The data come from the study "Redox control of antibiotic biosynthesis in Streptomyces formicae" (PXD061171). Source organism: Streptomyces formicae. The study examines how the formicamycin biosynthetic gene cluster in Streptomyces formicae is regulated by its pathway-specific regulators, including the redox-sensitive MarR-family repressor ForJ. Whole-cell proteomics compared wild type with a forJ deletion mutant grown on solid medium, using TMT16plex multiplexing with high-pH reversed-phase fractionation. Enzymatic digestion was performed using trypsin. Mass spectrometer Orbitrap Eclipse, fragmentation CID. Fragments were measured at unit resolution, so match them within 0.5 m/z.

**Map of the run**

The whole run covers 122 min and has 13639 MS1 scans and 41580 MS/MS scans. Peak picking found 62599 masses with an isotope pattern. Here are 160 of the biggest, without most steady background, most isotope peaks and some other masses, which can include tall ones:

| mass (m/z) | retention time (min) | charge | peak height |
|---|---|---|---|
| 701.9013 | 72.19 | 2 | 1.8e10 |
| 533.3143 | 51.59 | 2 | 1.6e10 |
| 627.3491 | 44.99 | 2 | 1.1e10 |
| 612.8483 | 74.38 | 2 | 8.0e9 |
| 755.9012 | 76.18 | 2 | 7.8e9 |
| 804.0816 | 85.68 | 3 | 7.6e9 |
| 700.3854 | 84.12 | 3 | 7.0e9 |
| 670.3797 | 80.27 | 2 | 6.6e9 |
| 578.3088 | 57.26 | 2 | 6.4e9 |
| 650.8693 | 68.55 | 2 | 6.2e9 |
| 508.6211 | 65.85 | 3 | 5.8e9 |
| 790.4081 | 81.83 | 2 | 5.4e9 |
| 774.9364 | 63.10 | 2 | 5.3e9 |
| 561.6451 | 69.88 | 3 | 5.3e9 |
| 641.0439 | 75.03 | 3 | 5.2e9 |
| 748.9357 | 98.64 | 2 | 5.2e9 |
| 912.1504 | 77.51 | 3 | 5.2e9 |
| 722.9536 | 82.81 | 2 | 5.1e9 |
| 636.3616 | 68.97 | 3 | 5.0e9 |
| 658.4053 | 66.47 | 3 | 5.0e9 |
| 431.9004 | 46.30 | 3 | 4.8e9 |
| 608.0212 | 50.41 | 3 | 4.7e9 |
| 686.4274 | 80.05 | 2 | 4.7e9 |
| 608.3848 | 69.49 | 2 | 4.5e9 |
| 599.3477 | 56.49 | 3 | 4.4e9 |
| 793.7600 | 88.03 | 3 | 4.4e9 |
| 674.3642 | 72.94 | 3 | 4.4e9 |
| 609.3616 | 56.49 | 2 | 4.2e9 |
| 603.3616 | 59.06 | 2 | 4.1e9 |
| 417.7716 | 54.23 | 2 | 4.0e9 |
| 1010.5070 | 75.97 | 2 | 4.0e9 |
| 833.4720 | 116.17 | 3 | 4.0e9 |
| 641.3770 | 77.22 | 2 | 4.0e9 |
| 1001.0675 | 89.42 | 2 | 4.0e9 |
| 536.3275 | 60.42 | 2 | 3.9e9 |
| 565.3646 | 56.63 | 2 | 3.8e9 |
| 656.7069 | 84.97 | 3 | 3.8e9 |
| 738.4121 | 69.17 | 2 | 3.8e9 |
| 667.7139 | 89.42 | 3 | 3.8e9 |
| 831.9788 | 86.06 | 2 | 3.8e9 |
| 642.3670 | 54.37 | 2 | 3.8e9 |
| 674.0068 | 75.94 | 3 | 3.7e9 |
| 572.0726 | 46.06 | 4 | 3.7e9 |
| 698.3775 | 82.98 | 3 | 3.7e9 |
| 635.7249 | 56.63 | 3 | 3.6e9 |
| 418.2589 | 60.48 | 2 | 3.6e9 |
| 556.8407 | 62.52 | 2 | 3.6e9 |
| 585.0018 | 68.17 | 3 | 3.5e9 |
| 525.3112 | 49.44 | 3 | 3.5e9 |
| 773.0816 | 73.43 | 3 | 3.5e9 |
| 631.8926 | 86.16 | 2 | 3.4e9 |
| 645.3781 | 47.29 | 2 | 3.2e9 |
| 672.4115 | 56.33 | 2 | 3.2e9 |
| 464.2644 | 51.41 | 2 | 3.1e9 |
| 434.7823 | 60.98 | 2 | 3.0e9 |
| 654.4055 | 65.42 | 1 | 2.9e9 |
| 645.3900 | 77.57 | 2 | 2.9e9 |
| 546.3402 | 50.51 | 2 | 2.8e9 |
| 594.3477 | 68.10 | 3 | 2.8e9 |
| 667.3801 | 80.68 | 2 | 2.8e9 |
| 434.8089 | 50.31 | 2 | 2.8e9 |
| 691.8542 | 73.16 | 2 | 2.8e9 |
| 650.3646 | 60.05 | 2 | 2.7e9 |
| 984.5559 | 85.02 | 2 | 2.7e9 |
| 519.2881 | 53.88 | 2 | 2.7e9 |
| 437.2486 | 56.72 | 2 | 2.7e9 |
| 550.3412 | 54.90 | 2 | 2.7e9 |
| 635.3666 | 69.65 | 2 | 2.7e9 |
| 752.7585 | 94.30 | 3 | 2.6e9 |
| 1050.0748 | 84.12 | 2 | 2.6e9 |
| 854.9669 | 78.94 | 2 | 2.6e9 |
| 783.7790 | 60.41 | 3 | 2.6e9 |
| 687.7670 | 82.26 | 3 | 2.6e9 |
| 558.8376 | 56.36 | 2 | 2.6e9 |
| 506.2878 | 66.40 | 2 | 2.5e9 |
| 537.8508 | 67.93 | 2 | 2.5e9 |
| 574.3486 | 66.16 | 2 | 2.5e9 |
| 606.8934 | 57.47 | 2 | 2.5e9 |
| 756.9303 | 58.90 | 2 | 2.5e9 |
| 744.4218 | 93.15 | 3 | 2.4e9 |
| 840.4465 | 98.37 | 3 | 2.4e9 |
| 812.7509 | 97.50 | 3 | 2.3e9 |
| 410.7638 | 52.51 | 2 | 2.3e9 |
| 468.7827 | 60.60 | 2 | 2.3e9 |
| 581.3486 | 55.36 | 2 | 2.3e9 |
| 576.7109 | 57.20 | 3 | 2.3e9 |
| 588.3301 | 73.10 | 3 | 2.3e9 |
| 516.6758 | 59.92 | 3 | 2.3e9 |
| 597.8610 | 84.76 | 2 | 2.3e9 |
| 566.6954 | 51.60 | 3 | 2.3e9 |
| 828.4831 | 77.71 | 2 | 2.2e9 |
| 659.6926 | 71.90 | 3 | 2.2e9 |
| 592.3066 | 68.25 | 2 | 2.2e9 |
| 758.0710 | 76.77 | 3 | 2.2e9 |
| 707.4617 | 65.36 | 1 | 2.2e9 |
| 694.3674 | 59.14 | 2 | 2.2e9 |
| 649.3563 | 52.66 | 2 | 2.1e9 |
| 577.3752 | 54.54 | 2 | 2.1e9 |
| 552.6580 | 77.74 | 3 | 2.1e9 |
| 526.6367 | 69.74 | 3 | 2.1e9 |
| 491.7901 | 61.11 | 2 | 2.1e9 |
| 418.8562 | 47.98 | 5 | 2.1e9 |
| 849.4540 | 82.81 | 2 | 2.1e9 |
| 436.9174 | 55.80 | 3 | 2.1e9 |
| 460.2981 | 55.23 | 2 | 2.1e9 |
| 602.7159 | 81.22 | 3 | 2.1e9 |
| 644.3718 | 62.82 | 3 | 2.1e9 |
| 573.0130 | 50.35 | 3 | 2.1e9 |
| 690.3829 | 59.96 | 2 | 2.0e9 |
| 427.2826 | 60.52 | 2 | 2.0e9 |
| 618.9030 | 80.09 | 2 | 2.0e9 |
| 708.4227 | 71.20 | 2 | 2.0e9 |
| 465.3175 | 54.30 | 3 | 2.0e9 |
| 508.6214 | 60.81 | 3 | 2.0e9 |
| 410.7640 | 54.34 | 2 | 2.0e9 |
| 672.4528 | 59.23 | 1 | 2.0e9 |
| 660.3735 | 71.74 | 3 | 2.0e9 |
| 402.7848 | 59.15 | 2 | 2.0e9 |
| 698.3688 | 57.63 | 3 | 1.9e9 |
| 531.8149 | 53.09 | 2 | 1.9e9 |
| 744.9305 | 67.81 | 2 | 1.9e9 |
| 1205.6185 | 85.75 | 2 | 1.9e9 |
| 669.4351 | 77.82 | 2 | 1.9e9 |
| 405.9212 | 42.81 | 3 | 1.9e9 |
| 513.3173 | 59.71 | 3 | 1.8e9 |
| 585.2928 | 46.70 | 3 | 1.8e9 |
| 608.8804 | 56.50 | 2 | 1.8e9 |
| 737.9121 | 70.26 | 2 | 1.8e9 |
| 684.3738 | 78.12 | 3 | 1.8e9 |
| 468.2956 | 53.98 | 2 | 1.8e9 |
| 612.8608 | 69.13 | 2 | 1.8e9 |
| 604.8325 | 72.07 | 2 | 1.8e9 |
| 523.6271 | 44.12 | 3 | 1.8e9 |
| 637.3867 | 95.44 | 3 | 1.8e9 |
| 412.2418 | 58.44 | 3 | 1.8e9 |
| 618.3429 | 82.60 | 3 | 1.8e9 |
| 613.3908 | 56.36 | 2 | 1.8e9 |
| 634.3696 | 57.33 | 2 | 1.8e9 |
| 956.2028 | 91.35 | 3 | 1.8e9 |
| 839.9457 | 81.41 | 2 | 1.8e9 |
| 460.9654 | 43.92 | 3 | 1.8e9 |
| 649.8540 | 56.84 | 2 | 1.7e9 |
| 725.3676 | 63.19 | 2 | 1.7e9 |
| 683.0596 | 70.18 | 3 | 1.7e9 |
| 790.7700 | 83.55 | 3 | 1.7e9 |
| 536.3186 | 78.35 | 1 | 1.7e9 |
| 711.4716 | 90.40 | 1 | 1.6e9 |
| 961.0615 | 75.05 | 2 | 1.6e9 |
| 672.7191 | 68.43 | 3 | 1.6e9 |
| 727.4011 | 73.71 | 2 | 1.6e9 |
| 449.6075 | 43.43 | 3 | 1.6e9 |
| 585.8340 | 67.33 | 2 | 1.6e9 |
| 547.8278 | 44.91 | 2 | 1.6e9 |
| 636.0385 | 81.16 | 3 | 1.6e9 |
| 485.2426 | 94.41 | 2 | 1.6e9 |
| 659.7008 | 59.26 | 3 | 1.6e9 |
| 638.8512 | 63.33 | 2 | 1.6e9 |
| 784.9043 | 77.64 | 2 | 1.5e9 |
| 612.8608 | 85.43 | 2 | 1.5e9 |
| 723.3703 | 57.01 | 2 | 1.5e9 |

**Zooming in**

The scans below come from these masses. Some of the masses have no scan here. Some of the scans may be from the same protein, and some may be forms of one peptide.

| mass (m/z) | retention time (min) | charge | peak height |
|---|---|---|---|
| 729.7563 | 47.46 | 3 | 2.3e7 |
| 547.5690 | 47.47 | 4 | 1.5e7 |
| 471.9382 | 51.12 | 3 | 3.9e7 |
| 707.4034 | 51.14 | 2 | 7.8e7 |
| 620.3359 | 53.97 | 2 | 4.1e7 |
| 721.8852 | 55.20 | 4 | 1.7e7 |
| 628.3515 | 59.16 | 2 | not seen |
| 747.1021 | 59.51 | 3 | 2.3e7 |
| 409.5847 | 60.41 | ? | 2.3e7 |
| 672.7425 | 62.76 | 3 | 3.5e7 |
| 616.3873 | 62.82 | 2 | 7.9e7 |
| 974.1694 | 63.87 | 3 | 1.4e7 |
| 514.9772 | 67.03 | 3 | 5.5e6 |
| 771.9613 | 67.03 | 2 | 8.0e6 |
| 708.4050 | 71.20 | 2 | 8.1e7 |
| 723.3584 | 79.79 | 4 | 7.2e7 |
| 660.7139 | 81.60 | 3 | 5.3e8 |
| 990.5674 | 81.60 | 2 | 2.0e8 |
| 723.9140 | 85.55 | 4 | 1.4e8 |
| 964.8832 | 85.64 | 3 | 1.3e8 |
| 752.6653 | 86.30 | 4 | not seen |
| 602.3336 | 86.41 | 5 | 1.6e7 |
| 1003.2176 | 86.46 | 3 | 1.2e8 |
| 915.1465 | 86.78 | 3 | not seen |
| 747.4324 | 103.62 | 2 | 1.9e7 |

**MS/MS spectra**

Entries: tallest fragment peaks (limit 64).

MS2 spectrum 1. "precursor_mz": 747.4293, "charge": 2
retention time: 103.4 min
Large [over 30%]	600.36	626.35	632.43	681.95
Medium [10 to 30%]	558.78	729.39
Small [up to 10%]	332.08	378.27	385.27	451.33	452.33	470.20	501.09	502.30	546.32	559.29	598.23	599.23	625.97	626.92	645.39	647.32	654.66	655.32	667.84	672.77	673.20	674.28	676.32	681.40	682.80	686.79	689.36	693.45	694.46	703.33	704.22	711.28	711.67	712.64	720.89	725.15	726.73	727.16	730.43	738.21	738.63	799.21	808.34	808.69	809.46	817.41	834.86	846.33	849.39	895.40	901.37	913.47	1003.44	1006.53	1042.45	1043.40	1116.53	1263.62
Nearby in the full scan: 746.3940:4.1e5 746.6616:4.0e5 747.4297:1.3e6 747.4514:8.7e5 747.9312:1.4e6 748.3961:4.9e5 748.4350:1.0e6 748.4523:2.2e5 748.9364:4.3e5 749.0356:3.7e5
Interpreted peaks:
y(8) 849.39
b(3) 645.39
b(7) 1003.44
b(8) 1116.53
b(9) 1263.62
y(10)-H2O 1043.40
a(4) 674.28
Call: (tmtpro)-QLVGDGELFVL
Probability: 0.90
Could also be: nothing close

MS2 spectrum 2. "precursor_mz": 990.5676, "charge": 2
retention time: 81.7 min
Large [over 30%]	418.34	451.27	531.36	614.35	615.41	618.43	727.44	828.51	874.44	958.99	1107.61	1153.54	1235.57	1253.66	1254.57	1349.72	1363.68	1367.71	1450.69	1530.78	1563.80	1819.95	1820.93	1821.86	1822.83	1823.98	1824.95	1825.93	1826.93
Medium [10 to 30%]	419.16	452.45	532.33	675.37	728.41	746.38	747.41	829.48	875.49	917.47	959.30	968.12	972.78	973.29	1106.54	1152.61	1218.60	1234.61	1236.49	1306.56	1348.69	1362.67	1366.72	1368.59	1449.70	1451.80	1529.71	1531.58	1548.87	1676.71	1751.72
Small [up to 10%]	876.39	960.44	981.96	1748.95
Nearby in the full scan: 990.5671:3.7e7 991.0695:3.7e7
Interpreted peaks:
y(1) 451.27
y(2) 614.35
y(3) 727.44
y(4) 828.51
y(6) 1106.54
y(7) 1234.61
y(9) 1362.67
y(10) 1449.70
b(1) 418.34
b(2) 531.36
b(3) 618.43
b(4) 675.37
b(5) 746.38
b(6) 874.44
b(8) 1152.61
b(9) 1253.66
b(10) 1366.72
b(11) 1529.71
b(10)-H2O 1348.69
b(10)-NH3 1349.72
b(1) iso1 419.16
y(1) iso1 452.45
b(2) iso1 532.33
b(6) iso1 875.49
Call: (tmtpro)-LLSGAQDYTIYK(tmtpro)
Probability: 0.99
Could also be: nothing close

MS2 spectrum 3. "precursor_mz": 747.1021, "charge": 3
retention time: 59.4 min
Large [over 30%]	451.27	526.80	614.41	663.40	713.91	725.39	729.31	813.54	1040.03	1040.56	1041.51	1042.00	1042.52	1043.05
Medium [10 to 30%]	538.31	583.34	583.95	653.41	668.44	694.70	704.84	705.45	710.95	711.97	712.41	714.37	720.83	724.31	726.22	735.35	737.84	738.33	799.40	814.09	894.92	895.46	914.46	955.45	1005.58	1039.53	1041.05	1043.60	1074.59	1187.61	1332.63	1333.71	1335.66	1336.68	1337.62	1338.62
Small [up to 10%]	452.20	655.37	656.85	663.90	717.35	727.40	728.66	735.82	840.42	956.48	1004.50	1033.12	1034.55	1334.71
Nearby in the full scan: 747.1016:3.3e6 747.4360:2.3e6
Interpreted peaks:
y(1) 451.27
y(2) 614.41
y(4) 813.54
y(5) 914.46
y(6) 1074.59
y(7) 1187.61
b(4)^2 526.80
b(5)^2 583.34
b(6)^2 663.40
b(7)^2 713.91
b(6)-NH3^2 655.37
y(1) iso1 452.20
Call: (tmtpro)-K(tmtpro)VSEIC(cam)TAQYK(tmtpro)
Probability: 0.99
Could also be: nothing close

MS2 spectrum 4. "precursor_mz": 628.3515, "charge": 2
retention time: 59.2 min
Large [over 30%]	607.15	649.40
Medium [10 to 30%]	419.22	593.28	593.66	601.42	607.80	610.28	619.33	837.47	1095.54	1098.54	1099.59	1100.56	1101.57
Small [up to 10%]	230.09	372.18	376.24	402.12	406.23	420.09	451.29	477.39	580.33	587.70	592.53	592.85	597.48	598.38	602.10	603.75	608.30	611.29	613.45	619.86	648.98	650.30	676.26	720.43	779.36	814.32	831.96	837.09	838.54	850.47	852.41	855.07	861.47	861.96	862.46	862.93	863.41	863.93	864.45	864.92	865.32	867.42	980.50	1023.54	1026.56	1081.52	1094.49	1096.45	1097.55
Interpreted peaks:
y(5) 607.15
y(7) 779.36
y(8) 850.47
b(1) 406.23
b(4) 649.40
b(5) 720.43
b(6) 867.42
b(7) 980.50
b(8) 1081.52
precursor-H2O^2 619.33
b(4) iso1 650.30
Call: (tmtpro)-TAGDAFLTR
Probability: 0.99
Could also be: nothing close

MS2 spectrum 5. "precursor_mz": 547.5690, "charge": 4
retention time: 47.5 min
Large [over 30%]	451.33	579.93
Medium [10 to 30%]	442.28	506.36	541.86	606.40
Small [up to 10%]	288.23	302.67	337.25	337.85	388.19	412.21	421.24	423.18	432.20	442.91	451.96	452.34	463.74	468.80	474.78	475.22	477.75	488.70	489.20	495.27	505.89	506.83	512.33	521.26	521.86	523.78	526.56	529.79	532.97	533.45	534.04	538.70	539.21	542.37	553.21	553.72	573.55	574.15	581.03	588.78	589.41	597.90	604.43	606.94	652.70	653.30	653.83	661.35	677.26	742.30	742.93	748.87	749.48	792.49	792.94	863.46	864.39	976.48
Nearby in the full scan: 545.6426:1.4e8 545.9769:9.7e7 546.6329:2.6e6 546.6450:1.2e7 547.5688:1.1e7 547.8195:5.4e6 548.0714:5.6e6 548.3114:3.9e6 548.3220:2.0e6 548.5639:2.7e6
Interpreted peaks:
y(1) 451.33
y(3)^2 506.36
y(4)^2 541.86
y(5)^2 606.40
b(2) 533.45
b(3) 604.43
b(6) 863.46
b(6)^2 432.20
b(7)^2 488.70
b(9)^2 588.78
b(9)-H2O^2 579.93
y(2)^2 or y(6)^3 442.28
b(6) iso1 864.39
Call: (tmtpro)-NNASGDIEAQK(tmtpro)K(tmtpro)
Probability: 0.99
Could also be: nothing close

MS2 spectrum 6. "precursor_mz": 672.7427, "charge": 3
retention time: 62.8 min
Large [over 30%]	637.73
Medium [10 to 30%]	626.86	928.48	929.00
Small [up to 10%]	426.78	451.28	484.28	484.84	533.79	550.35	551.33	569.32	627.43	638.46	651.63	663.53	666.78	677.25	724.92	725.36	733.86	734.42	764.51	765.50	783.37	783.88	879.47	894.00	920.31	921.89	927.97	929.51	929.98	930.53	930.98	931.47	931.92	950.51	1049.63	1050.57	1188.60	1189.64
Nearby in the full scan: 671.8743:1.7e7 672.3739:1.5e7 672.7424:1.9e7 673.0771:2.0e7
Interpreted peaks:
y(1) 451.28
y(2) 550.35
y(3) 663.53
y(4) 764.51
b(2)^2 426.78
b(3)^2 484.28
b(5)^2 569.32
b(6)^2 626.86
b(8)^2 733.86
b(9)^2 783.37
y(2) iso1 551.33
y(4) iso1 765.50
Call: (tmtpro)-K(tmtpro)DDVADTIVK(tmtpro)
Probability: 0.99
Could also be: nothing close

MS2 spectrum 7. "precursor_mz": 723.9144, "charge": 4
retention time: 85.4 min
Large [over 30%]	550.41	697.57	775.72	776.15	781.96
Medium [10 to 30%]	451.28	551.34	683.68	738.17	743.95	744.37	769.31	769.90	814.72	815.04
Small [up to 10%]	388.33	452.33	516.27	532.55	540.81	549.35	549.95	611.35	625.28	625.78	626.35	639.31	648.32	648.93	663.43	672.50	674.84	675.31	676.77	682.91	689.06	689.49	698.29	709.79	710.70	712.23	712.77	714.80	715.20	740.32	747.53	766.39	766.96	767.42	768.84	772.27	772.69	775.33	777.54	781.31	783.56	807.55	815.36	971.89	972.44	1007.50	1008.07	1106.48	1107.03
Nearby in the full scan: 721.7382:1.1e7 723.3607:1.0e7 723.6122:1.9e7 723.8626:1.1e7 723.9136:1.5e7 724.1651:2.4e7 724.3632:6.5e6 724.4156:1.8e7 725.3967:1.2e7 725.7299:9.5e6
Relative to scan 6, the neutral mass is about 876.42 Da heavier. Recurring here: scan 6's y(1), y(2) and y(3). Moved by the same mass, divided by the ion's charge: scan 6's b(5)^2 to 1007.50 (b(13)^2 here).
Interpreted peaks:
y(1) 451.28
y(2) 550.41
y(3) 663.43
b(4) 767.42
b(9)^2 807.55
b(13)^2 1007.50
y(1) iso1 452.33
y(2) iso1 551.34
Call: (tmtpro)-LYDAEAITK(tmtpro)DDVADTIVK(tmtpro)
Probability: 0.90
Could also be: nothing close

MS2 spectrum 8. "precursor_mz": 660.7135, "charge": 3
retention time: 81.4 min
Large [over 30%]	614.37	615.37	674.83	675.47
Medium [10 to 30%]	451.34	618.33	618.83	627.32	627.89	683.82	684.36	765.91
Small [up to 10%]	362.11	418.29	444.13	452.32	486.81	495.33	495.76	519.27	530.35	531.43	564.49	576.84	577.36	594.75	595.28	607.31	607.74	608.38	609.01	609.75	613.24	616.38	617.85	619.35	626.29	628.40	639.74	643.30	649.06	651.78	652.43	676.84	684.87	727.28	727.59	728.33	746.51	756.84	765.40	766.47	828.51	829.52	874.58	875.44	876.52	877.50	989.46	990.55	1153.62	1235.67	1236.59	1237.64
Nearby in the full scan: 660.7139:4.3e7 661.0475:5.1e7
Same neutral mass as scan 2, in a different charge state and at about the same time. Recurring here: scan 2's b(2), b(4), b(5), b(6), y(1), y(2), y(3) and y(4).
Interpreted peaks:
y(1) 451.34
y(2) 614.37
y(3) 727.59
y(4) 828.51
b(1) 418.29
b(2) 531.43
b(4) 675.47
b(5) 746.51
b(6) 874.58
b(7) 989.46
b(7)^2 495.33
b(8)^2 576.84
b(9)^2 627.32
b(10)^2 684.36
b(11)^2 765.91
b(9)-H2O 1235.67
b(10)-H2O^2 674.83
b(9)-H2O^2 or b(9)-NH3^2 618.83
y(1) iso1 452.32
y(2) iso1 615.37
b(6) iso1 875.44
b(7) iso1 990.55
Call: (tmtpro)-LLSGAQDYTIYK(tmtpro)
Probability: 0.99
Could also be: nothing close

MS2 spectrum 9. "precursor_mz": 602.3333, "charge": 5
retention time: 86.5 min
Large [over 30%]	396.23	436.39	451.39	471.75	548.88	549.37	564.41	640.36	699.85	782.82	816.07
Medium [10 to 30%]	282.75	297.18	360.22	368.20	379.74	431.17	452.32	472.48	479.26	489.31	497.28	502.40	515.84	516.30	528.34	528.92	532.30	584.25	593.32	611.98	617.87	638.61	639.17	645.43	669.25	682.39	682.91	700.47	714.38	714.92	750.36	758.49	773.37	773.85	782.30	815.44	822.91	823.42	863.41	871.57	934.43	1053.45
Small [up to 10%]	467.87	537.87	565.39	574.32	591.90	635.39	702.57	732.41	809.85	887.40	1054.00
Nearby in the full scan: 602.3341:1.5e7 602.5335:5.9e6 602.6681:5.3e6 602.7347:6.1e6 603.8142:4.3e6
Interpreted peaks:
y(1) 451.39
y(2) 564.41
y(11)^2 732.41
b(9)^2 635.39
b(10)^2 699.85
b(11)^2 773.37
b(12)^2 822.91
b(13)^2 887.40
b(16)^2 1053.45
y(3)-H2O 645.43
y(1) iso1 452.32
y(2) iso1 565.39
Call: (tmtpro)-RPATDVPEVEFVEC(cam)ATPAAVLK(tmtpro)
Probability: 0.99
Could also be: nothing close

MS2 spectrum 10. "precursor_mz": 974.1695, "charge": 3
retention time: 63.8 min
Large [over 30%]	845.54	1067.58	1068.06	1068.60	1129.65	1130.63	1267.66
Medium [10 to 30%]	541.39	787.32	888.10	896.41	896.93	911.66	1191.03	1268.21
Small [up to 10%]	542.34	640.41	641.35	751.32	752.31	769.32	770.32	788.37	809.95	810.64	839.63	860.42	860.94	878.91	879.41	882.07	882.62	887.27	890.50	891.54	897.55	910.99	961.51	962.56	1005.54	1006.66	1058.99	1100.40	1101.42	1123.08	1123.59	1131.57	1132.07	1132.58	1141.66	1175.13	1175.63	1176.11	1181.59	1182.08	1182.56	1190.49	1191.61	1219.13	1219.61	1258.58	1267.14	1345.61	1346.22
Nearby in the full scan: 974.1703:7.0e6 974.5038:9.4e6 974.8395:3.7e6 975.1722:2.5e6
Interpreted peaks:
y(5) 541.39
y(6) 640.41
y(8) 890.50
y(9) 961.51
y(11) 1129.65
y(18)^2 1068.06
y(20)^2 1175.63
y(22)^2 1267.66
y(22)^3 845.54
b(8) 787.32
b(11) 1100.40
b(15)^2 896.93
b(21)^2 1191.03
b(8)-H2O 769.32
y(23)^3 or b(15)-NH3^2 888.10
y(19)^2 or b(20)-H2O^2 1132.07
y(5) iso1 542.34
b(8) iso1 788.37
y(8) iso1 891.54
b(11) iso1 1101.42
Call: GSDQPSSQPTDTTGK(tmtpro)PAASYVPLVGR
Probability: 0.99
Could also be: nothing close

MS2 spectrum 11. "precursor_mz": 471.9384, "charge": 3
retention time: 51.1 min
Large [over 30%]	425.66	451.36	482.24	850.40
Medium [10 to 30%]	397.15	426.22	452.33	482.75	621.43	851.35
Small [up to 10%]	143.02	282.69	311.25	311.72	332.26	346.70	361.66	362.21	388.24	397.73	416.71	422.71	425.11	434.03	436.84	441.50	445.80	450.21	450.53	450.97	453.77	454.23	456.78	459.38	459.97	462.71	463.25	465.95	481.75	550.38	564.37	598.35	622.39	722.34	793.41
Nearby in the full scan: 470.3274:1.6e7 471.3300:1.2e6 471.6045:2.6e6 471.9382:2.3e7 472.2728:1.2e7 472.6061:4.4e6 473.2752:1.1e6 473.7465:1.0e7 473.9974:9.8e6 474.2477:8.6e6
Interpreted peaks:
y(1) 451.36
y(2) 564.37
y(2)^2 282.69
y(3) 621.43
y(3)^2 311.25
y(4)^2 346.70
b(4) 722.34
b(4)^2 361.66
b(5) 793.41
b(5)^2 397.15
b(6) 850.40
b(6)^2 425.66
b(7)^2 482.24
b(5)-H2O^2 388.24
b(6)-H2O^2 416.71
precursor-H2O^3 465.95
y(1) iso1 452.33
y(3) iso1 622.39
b(6) iso1 851.35
Call: (tmtpro)-AC(cam)DAAGIK(tmtpro)
Probability: 0.98
Could also be: nothing close

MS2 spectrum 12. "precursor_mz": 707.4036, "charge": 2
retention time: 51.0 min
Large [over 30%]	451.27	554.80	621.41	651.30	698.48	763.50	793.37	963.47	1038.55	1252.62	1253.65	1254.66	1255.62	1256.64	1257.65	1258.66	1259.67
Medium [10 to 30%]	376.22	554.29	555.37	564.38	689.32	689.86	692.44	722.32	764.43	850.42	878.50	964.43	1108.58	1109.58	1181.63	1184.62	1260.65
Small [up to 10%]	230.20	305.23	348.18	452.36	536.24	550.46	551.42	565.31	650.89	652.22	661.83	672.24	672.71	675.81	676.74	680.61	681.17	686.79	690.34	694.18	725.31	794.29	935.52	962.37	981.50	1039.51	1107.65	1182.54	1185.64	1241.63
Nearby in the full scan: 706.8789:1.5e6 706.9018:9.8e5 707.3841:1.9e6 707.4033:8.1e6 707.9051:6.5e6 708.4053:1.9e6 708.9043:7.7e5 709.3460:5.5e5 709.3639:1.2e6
Same neutral mass as scan 11, in a different charge state and at about the same time. The peaks in common include scan 11's b(4), b(5), b(6), y(1), y(2) and y(3).
Interpreted peaks:
y(1) 451.27
y(2) 564.38
y(3) 621.41
y(4) 692.44
y(5) 763.50
y(6) 878.50
y(7) 1038.55
b(1) 376.22
b(2) 536.24
b(3) 651.30
b(4) 722.32
b(5) 793.37
b(6) 850.42
b(7) 963.47
a(1) 348.18
a(7) 935.52
precursor-H2O^2 698.48
y(1) iso1 452.36
y(2) iso1 565.31
b(3) iso1 652.22
y(5) iso1 764.43
b(5) iso1 794.29
b(7) iso1 964.43
y(7) iso1 1039.51
Call: (tmtpro)-AC(cam)DAAGIK(tmtpro)
Probability: 0.99
Could also be: nothing close

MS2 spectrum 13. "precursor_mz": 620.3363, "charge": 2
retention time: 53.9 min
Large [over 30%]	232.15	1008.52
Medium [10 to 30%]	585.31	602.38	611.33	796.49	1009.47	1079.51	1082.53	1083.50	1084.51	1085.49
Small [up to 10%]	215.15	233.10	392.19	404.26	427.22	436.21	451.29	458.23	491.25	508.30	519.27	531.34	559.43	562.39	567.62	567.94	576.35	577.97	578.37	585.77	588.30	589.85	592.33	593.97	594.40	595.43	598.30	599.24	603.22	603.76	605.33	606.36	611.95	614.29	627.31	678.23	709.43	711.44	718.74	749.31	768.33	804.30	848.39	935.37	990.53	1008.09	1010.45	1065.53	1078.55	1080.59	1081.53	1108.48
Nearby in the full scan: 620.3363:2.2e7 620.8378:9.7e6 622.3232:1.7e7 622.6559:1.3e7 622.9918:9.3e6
Interpreted peaks:
y(2) 232.15
y(5) 531.34
y(6) 678.23
y(7) 749.31
y(8) 848.39
b(1) 392.19
b(2) 491.25
b(3) 562.39
b(4) 709.43
b(5) 796.49
b(7) 1008.52
b(8) 1065.53
y(2)-NH3 215.15
y(4)-NH3 427.22
b(7)-H2O 990.53
precursor-H2O^2 611.33
b(7) iso1 1009.47
Call: (tmtpro)-SVAFSPDGR
Probability: 0.99
Could also be: nothing close

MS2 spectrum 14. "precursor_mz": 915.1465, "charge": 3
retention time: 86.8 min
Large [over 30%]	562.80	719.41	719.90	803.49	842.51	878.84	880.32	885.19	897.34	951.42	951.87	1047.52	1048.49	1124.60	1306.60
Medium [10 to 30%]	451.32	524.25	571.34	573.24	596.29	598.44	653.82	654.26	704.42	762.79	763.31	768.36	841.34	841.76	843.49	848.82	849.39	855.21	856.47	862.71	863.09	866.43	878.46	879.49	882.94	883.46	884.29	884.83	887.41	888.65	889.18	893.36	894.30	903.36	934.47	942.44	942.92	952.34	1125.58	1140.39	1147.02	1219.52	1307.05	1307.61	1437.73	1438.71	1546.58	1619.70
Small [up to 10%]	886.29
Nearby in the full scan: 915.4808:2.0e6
Interpreted peaks:
y(1) 451.32
y(2) 598.44
y(4) 842.51
y(7) 1124.60
y(7)^2 562.80
y(10) 1437.73
y(10)^2 719.41
y(11)^2 762.79
y(13)^2 848.82
b(4) 704.42
b(5) 803.49
b(6) 934.47
b(7) 1047.52
b(9) 1219.52
b(10) 1306.60
b(10)^2 653.82
b(13) 1619.70
b(16)^2 951.42
b(19)^2 1147.02
b(16)-H2O^2 942.44
y(4) iso1 843.49
b(7) iso1 1048.49
y(7) iso1 1125.58
y(10) iso1 1438.71
Call: (tmtpro)-DANVVMIN(deam)GSPTDPNAPFFK(tmtpro)
Probability: 0.95
Could also be: nothing close

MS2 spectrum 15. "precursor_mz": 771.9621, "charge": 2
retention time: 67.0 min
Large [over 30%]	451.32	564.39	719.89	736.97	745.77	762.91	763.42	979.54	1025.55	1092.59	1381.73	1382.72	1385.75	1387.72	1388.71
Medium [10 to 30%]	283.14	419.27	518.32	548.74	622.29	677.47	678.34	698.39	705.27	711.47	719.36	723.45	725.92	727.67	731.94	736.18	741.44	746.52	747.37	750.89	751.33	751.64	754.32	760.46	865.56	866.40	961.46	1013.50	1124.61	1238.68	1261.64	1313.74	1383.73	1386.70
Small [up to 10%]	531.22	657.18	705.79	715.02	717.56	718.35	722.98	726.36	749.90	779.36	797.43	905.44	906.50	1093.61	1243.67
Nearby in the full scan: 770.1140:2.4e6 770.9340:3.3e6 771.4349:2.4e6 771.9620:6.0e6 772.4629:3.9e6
Interpreted peaks:
y(1) 451.32
y(2) 564.39
y(3) 677.47
y(5) 865.56
y(6) 1025.55
y(7) 1124.61
b(1) 419.27
b(2) 518.32
b(3) 678.34
b(4) 779.36
b(5) 866.40
b(6) 979.54
b(7) 1092.59
b(6)-H2O 961.46
precursor-H2O^2 762.91
b(7) iso1 1093.61
Call: (tmtpro)-NVC(cam)TSILK(tmtpro)
Probability: 0.99
Could also be: nothing close

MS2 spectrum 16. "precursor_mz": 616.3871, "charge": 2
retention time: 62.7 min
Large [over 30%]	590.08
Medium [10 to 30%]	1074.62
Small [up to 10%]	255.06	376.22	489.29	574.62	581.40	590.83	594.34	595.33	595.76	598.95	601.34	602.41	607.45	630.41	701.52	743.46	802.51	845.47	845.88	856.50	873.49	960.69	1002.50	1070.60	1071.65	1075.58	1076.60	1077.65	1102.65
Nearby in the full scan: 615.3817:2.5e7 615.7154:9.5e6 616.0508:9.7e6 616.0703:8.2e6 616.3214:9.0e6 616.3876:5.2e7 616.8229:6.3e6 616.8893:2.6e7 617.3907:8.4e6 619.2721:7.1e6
Interpreted peaks:
y(6) 630.41
y(8) 856.50
b(1) 376.22
b(2) 489.29
b(3) 602.41
b(4) 701.52
b(5) 802.51
b(7) 960.69
precursor-H2O^2 607.45
Call: (tmtpro)-ALIVTASPR
Probability: 0.90
Could also be: nothing close

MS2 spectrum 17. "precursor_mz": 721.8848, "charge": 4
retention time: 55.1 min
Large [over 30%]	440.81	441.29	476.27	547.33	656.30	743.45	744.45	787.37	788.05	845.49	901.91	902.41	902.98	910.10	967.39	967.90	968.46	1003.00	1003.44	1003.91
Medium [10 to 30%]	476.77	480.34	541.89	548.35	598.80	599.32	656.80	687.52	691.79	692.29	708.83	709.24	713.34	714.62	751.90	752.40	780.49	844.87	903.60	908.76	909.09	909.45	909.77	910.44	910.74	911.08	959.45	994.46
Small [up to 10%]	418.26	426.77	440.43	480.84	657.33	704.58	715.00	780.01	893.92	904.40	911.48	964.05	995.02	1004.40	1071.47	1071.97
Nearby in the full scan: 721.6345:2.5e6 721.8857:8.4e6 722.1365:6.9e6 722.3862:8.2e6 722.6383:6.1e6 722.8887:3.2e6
Interpreted peaks:
y(6) 959.45
y(6)^2 480.34
y(11)^2 751.90
y(12)^2 787.37
y(13)^2 844.87
y(14)^2 901.91
y(15)^2 967.90
y(16)^2 1003.44
y(17)^3 715.00
b(1) 418.26
b(2) 547.33
b(4) 743.45
b(5)^2 440.81
b(6)^2 476.27
b(7)^2 541.89
b(8)^2 598.80
b(9)^2 656.30
b(10)^2 691.79
b(2) iso1 548.35
b(4) iso1 744.45
Call: (tmtpro)-LEPVHAMNDAATNQEGPK(tmtpro)PTR
Probability: 0.99
Could also be: nothing close

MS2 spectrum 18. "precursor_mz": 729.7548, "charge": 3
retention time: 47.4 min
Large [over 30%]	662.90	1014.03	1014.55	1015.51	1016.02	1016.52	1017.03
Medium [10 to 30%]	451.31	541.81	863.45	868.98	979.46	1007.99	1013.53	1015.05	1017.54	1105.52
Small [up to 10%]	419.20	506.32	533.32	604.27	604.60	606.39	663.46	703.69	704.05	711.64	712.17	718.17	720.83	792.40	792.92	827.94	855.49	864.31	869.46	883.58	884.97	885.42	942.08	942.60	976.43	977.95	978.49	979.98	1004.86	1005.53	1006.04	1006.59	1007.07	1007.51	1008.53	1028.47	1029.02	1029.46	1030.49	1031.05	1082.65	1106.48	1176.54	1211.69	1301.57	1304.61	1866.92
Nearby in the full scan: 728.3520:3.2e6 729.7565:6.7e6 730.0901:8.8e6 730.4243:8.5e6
The same neutral mass as scan 5, at another charge and at about the same time. The peaks in common include that scan's b(2), b(3), b(6), y(1), y(3)^2, y(4)^2 and y(5)^2.
Interpreted peaks:
y(1) 451.31
y(2) 883.58
y(3)^2 506.32
y(4) 1082.65
y(4)^2 541.81
y(5) 1211.69
y(5)^2 606.39
y(6)^2 662.90
y(9)^2 792.40
y(10)^2 827.94
y(11)^2 884.97
b(1) 419.20
b(2) 533.32
b(3) 604.27
b(6) 863.45
b(7) 976.43
b(8) 1105.52
b(9) 1176.54
b(10) 1304.61
b(11)^2 868.98
b(6) iso1 864.31
b(8) iso1 1106.48
Call: (tmtpro)-NNASGDIEAQK(tmtpro)K(tmtpro)
Probability: 0.99
Could also be: nothing close

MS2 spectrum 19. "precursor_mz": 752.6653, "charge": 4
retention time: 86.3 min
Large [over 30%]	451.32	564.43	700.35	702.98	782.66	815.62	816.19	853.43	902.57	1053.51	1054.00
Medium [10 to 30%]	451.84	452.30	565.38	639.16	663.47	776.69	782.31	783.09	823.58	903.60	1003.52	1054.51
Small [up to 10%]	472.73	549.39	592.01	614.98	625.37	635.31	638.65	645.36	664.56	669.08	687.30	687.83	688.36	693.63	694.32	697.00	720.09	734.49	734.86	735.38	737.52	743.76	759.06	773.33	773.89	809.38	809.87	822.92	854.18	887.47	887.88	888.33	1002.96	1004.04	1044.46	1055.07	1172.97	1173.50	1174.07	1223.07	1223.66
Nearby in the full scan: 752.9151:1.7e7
Same neutral mass as scan 9, at another charge and at about the same time. Shared peaks include that scan's b(11)^2, b(12)^2, b(13)^2, y(1) and y(2).
Interpreted peaks:
y(1) 451.32
y(2) 564.43
y(3) 663.47
y(4) 734.49
y(6) 902.57
y(6)^2 451.84
b(6)^2 472.73
b(10)^2 700.35
b(11)^2 773.33
b(12)^2 822.92
b(13)^2 887.88
b(15)^2 1002.96
b(16)^2 1054.00
y(2) iso1 565.38
y(3) iso1 664.56
y(6) iso1 903.60
Call: (tmtpro)-RPATDVPEVEFVEC(cam)ATPAAVLK(tmtpro)
Probability: 0.99
Could also be: nothing close

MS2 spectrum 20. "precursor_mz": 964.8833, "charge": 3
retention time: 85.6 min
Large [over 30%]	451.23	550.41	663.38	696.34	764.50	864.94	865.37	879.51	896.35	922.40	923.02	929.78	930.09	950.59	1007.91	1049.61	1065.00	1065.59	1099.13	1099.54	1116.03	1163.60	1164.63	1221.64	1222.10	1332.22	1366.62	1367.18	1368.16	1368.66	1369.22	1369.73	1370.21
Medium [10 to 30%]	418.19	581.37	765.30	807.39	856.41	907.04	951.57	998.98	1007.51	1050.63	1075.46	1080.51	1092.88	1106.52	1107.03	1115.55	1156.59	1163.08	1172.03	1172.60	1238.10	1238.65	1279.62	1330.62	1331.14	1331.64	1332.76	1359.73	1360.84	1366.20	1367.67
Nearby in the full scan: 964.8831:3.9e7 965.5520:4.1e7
The same neutral mass as scan 7, in a different charge state and at about the same time. Recurring here: that scan's b(9)^2, b(13)^2, y(1), y(2) and y(3).
Interpreted peaks:
y(1) 451.23
y(2) 550.41
y(3) 663.38
y(4) 764.50
y(5) 879.51
y(6) 950.59
y(7) 1049.61
y(8) 1164.63
y(9) 1279.62
y(11)^2 907.04
y(15)^2 1099.54
y(16)^2 1156.59
y(17)^2 1238.65
b(1) 418.19
b(2) 581.37
b(3) 696.34
b(5) 896.35
b(7) 1080.51
b(9)^2 807.39
b(10)^2 864.94
b(11)^2 922.40
b(13)^2 1007.91
b(14)^2 1065.00
b(15)^2 1116.03
b(16)^2 1172.60
b(17)^2 1221.64
b(15)-H2O^2 1106.52
b(16)-H2O^2 1163.08
y(4) iso1 765.30
y(6) iso1 951.57
y(7) iso1 1050.63
Call: (tmtpro)-LYDAEAITK(tmtpro)DDVADTIVK(tmtpro)
Probability: 0.99
Could also be: nothing close

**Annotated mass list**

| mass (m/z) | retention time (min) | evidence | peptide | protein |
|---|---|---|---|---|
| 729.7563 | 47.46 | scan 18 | (tmtpro)-NNASGDIEAQK(tmtpro)K(tmtpro) | L-arabinose-binding periplasmic protein AraF (A0A291QHL6) |
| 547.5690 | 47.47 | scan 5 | (tmtpro)-NNASGDIEAQK(tmtpro)K(tmtpro) | L-arabinose-binding periplasmic protein AraF (A0A291QHL6) |
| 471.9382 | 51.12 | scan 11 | (tmtpro)-AC(cam)DAAGIK(tmtpro) | L-arabinose-binding periplasmic protein AraF (A0A291QHL6) |
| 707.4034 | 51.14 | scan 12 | (tmtpro)-AC(cam)DAAGIK(tmtpro) | L-arabinose-binding periplasmic protein AraF (A0A291QHL6) |
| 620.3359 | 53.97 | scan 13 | (tmtpro)-SVAFSPDGR | High-affnity carbon uptake protein Hat/HatR (A0A291QCH2) |
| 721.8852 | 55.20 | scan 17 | (tmtpro)-LEPVHAMNDAATNQEGPK(tmtpro)PTR | lexA |
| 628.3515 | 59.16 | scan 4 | (tmtpro)-TAGDAFLTR | High-affnity carbon uptake protein Hat/HatR (A0A291QCH2) |
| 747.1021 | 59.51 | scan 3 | (tmtpro)-K(tmtpro)VSEIC(cam)TAQYK(tmtpro) | L-arabinose-binding periplasmic protein AraF (A0A291QHL6) |
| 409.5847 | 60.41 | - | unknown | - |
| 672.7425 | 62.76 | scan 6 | (tmtpro)-K(tmtpro)DDVADTIVK(tmtpro) | L-arabinose-binding periplasmic protein AraF (A0A291QHL6) |
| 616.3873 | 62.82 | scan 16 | (tmtpro)-ALIVTASPR | Phage integrase family protein (A0A291Q7M3) |
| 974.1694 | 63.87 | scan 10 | GSDQPSSQPTDTTGK(tmtpro)PAASYVPLVGR | lexA |
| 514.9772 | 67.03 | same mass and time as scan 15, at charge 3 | (tmtpro)-NVC(cam)TSILK(tmtpro) | Phage integrase family protein (A0A291Q7M3) |
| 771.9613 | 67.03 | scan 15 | (tmtpro)-NVC(cam)TSILK(tmtpro) | Phage integrase family protein (A0A291Q7M3) |
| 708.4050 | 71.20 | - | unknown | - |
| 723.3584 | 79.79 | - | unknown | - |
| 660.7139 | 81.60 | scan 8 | (tmtpro)-LLSGAQDYTIYK(tmtpro) | L-arabinose-binding periplasmic protein AraF (A0A291QHL6) |
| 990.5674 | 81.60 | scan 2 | (tmtpro)-LLSGAQDYTIYK(tmtpro) | L-arabinose-binding periplasmic protein AraF (A0A291QHL6) |
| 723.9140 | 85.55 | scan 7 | (tmtpro)-LYDAEAITK(tmtpro)DDVADTIVK(tmtpro) | L-arabinose-binding periplasmic protein AraF (A0A291QHL6) |
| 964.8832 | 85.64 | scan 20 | (tmtpro)-LYDAEAITK(tmtpro)DDVADTIVK(tmtpro) | L-arabinose-binding periplasmic protein AraF (A0A291QHL6) |
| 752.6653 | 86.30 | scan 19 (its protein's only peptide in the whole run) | (tmtpro)-RPATDVPEVEFVEC(cam)ATPAAVLK(tmtpro) | Putative two-component system response regulator (A0A291Q6N4) (rests on one peptide) |
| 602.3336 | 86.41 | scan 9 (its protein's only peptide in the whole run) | (tmtpro)-RPATDVPEVEFVEC(cam)ATPAAVLK(tmtpro) | Putative two-component system response regulator (A0A291Q6N4) (rests on one peptide) |
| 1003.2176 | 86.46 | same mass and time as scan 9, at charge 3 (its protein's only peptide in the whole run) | (tmtpro)-RPATDVPEVEFVEC(cam)ATPAAVLK(tmtpro) | Putative two-component system response regulator (A0A291Q6N4) (rests on one peptide) |
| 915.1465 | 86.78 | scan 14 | (tmtpro)-DANVVMIN(deam)GSPTDPNAPFFK(tmtpro) | L-arabinose-binding periplasmic protein AraF (A0A291QHL6) |
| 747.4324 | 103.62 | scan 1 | (tmtpro)-QLVGDGELFVL | lexA |

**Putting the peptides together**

- Scans 1, 10 and 17: 3 peptides of LexA repressor (lexA, A0A291QGV6). These scans cover residues 20-40, 122-147 and 169-179 of its 261 residues.
- Scans 2, 3, 5, 6, 7, 8, 11, 12, 14, 18 and 20: 7 peptides of L-arabinose-binding periplasmic protein AraF (KY5_6183, A0A291QHL6). These scans cover residues 78-89, 166-185, 269-280, 324-341, 346-356 and 358-365 of its 365 residues.
- Scans 4 and 13: 2 peptides of High-affnity carbon uptake protein Hat/HatR (KY5_4304c, A0A291QCH2). These scans cover residues 566-574 and 821-829 of its 1328 residues.
- Scans 15 and 16: 2 peptides of Phage integrase family protein (KY5_2584, A0A291Q7M3). These scans cover residues 157-164 and 200-208 of its 408 residues.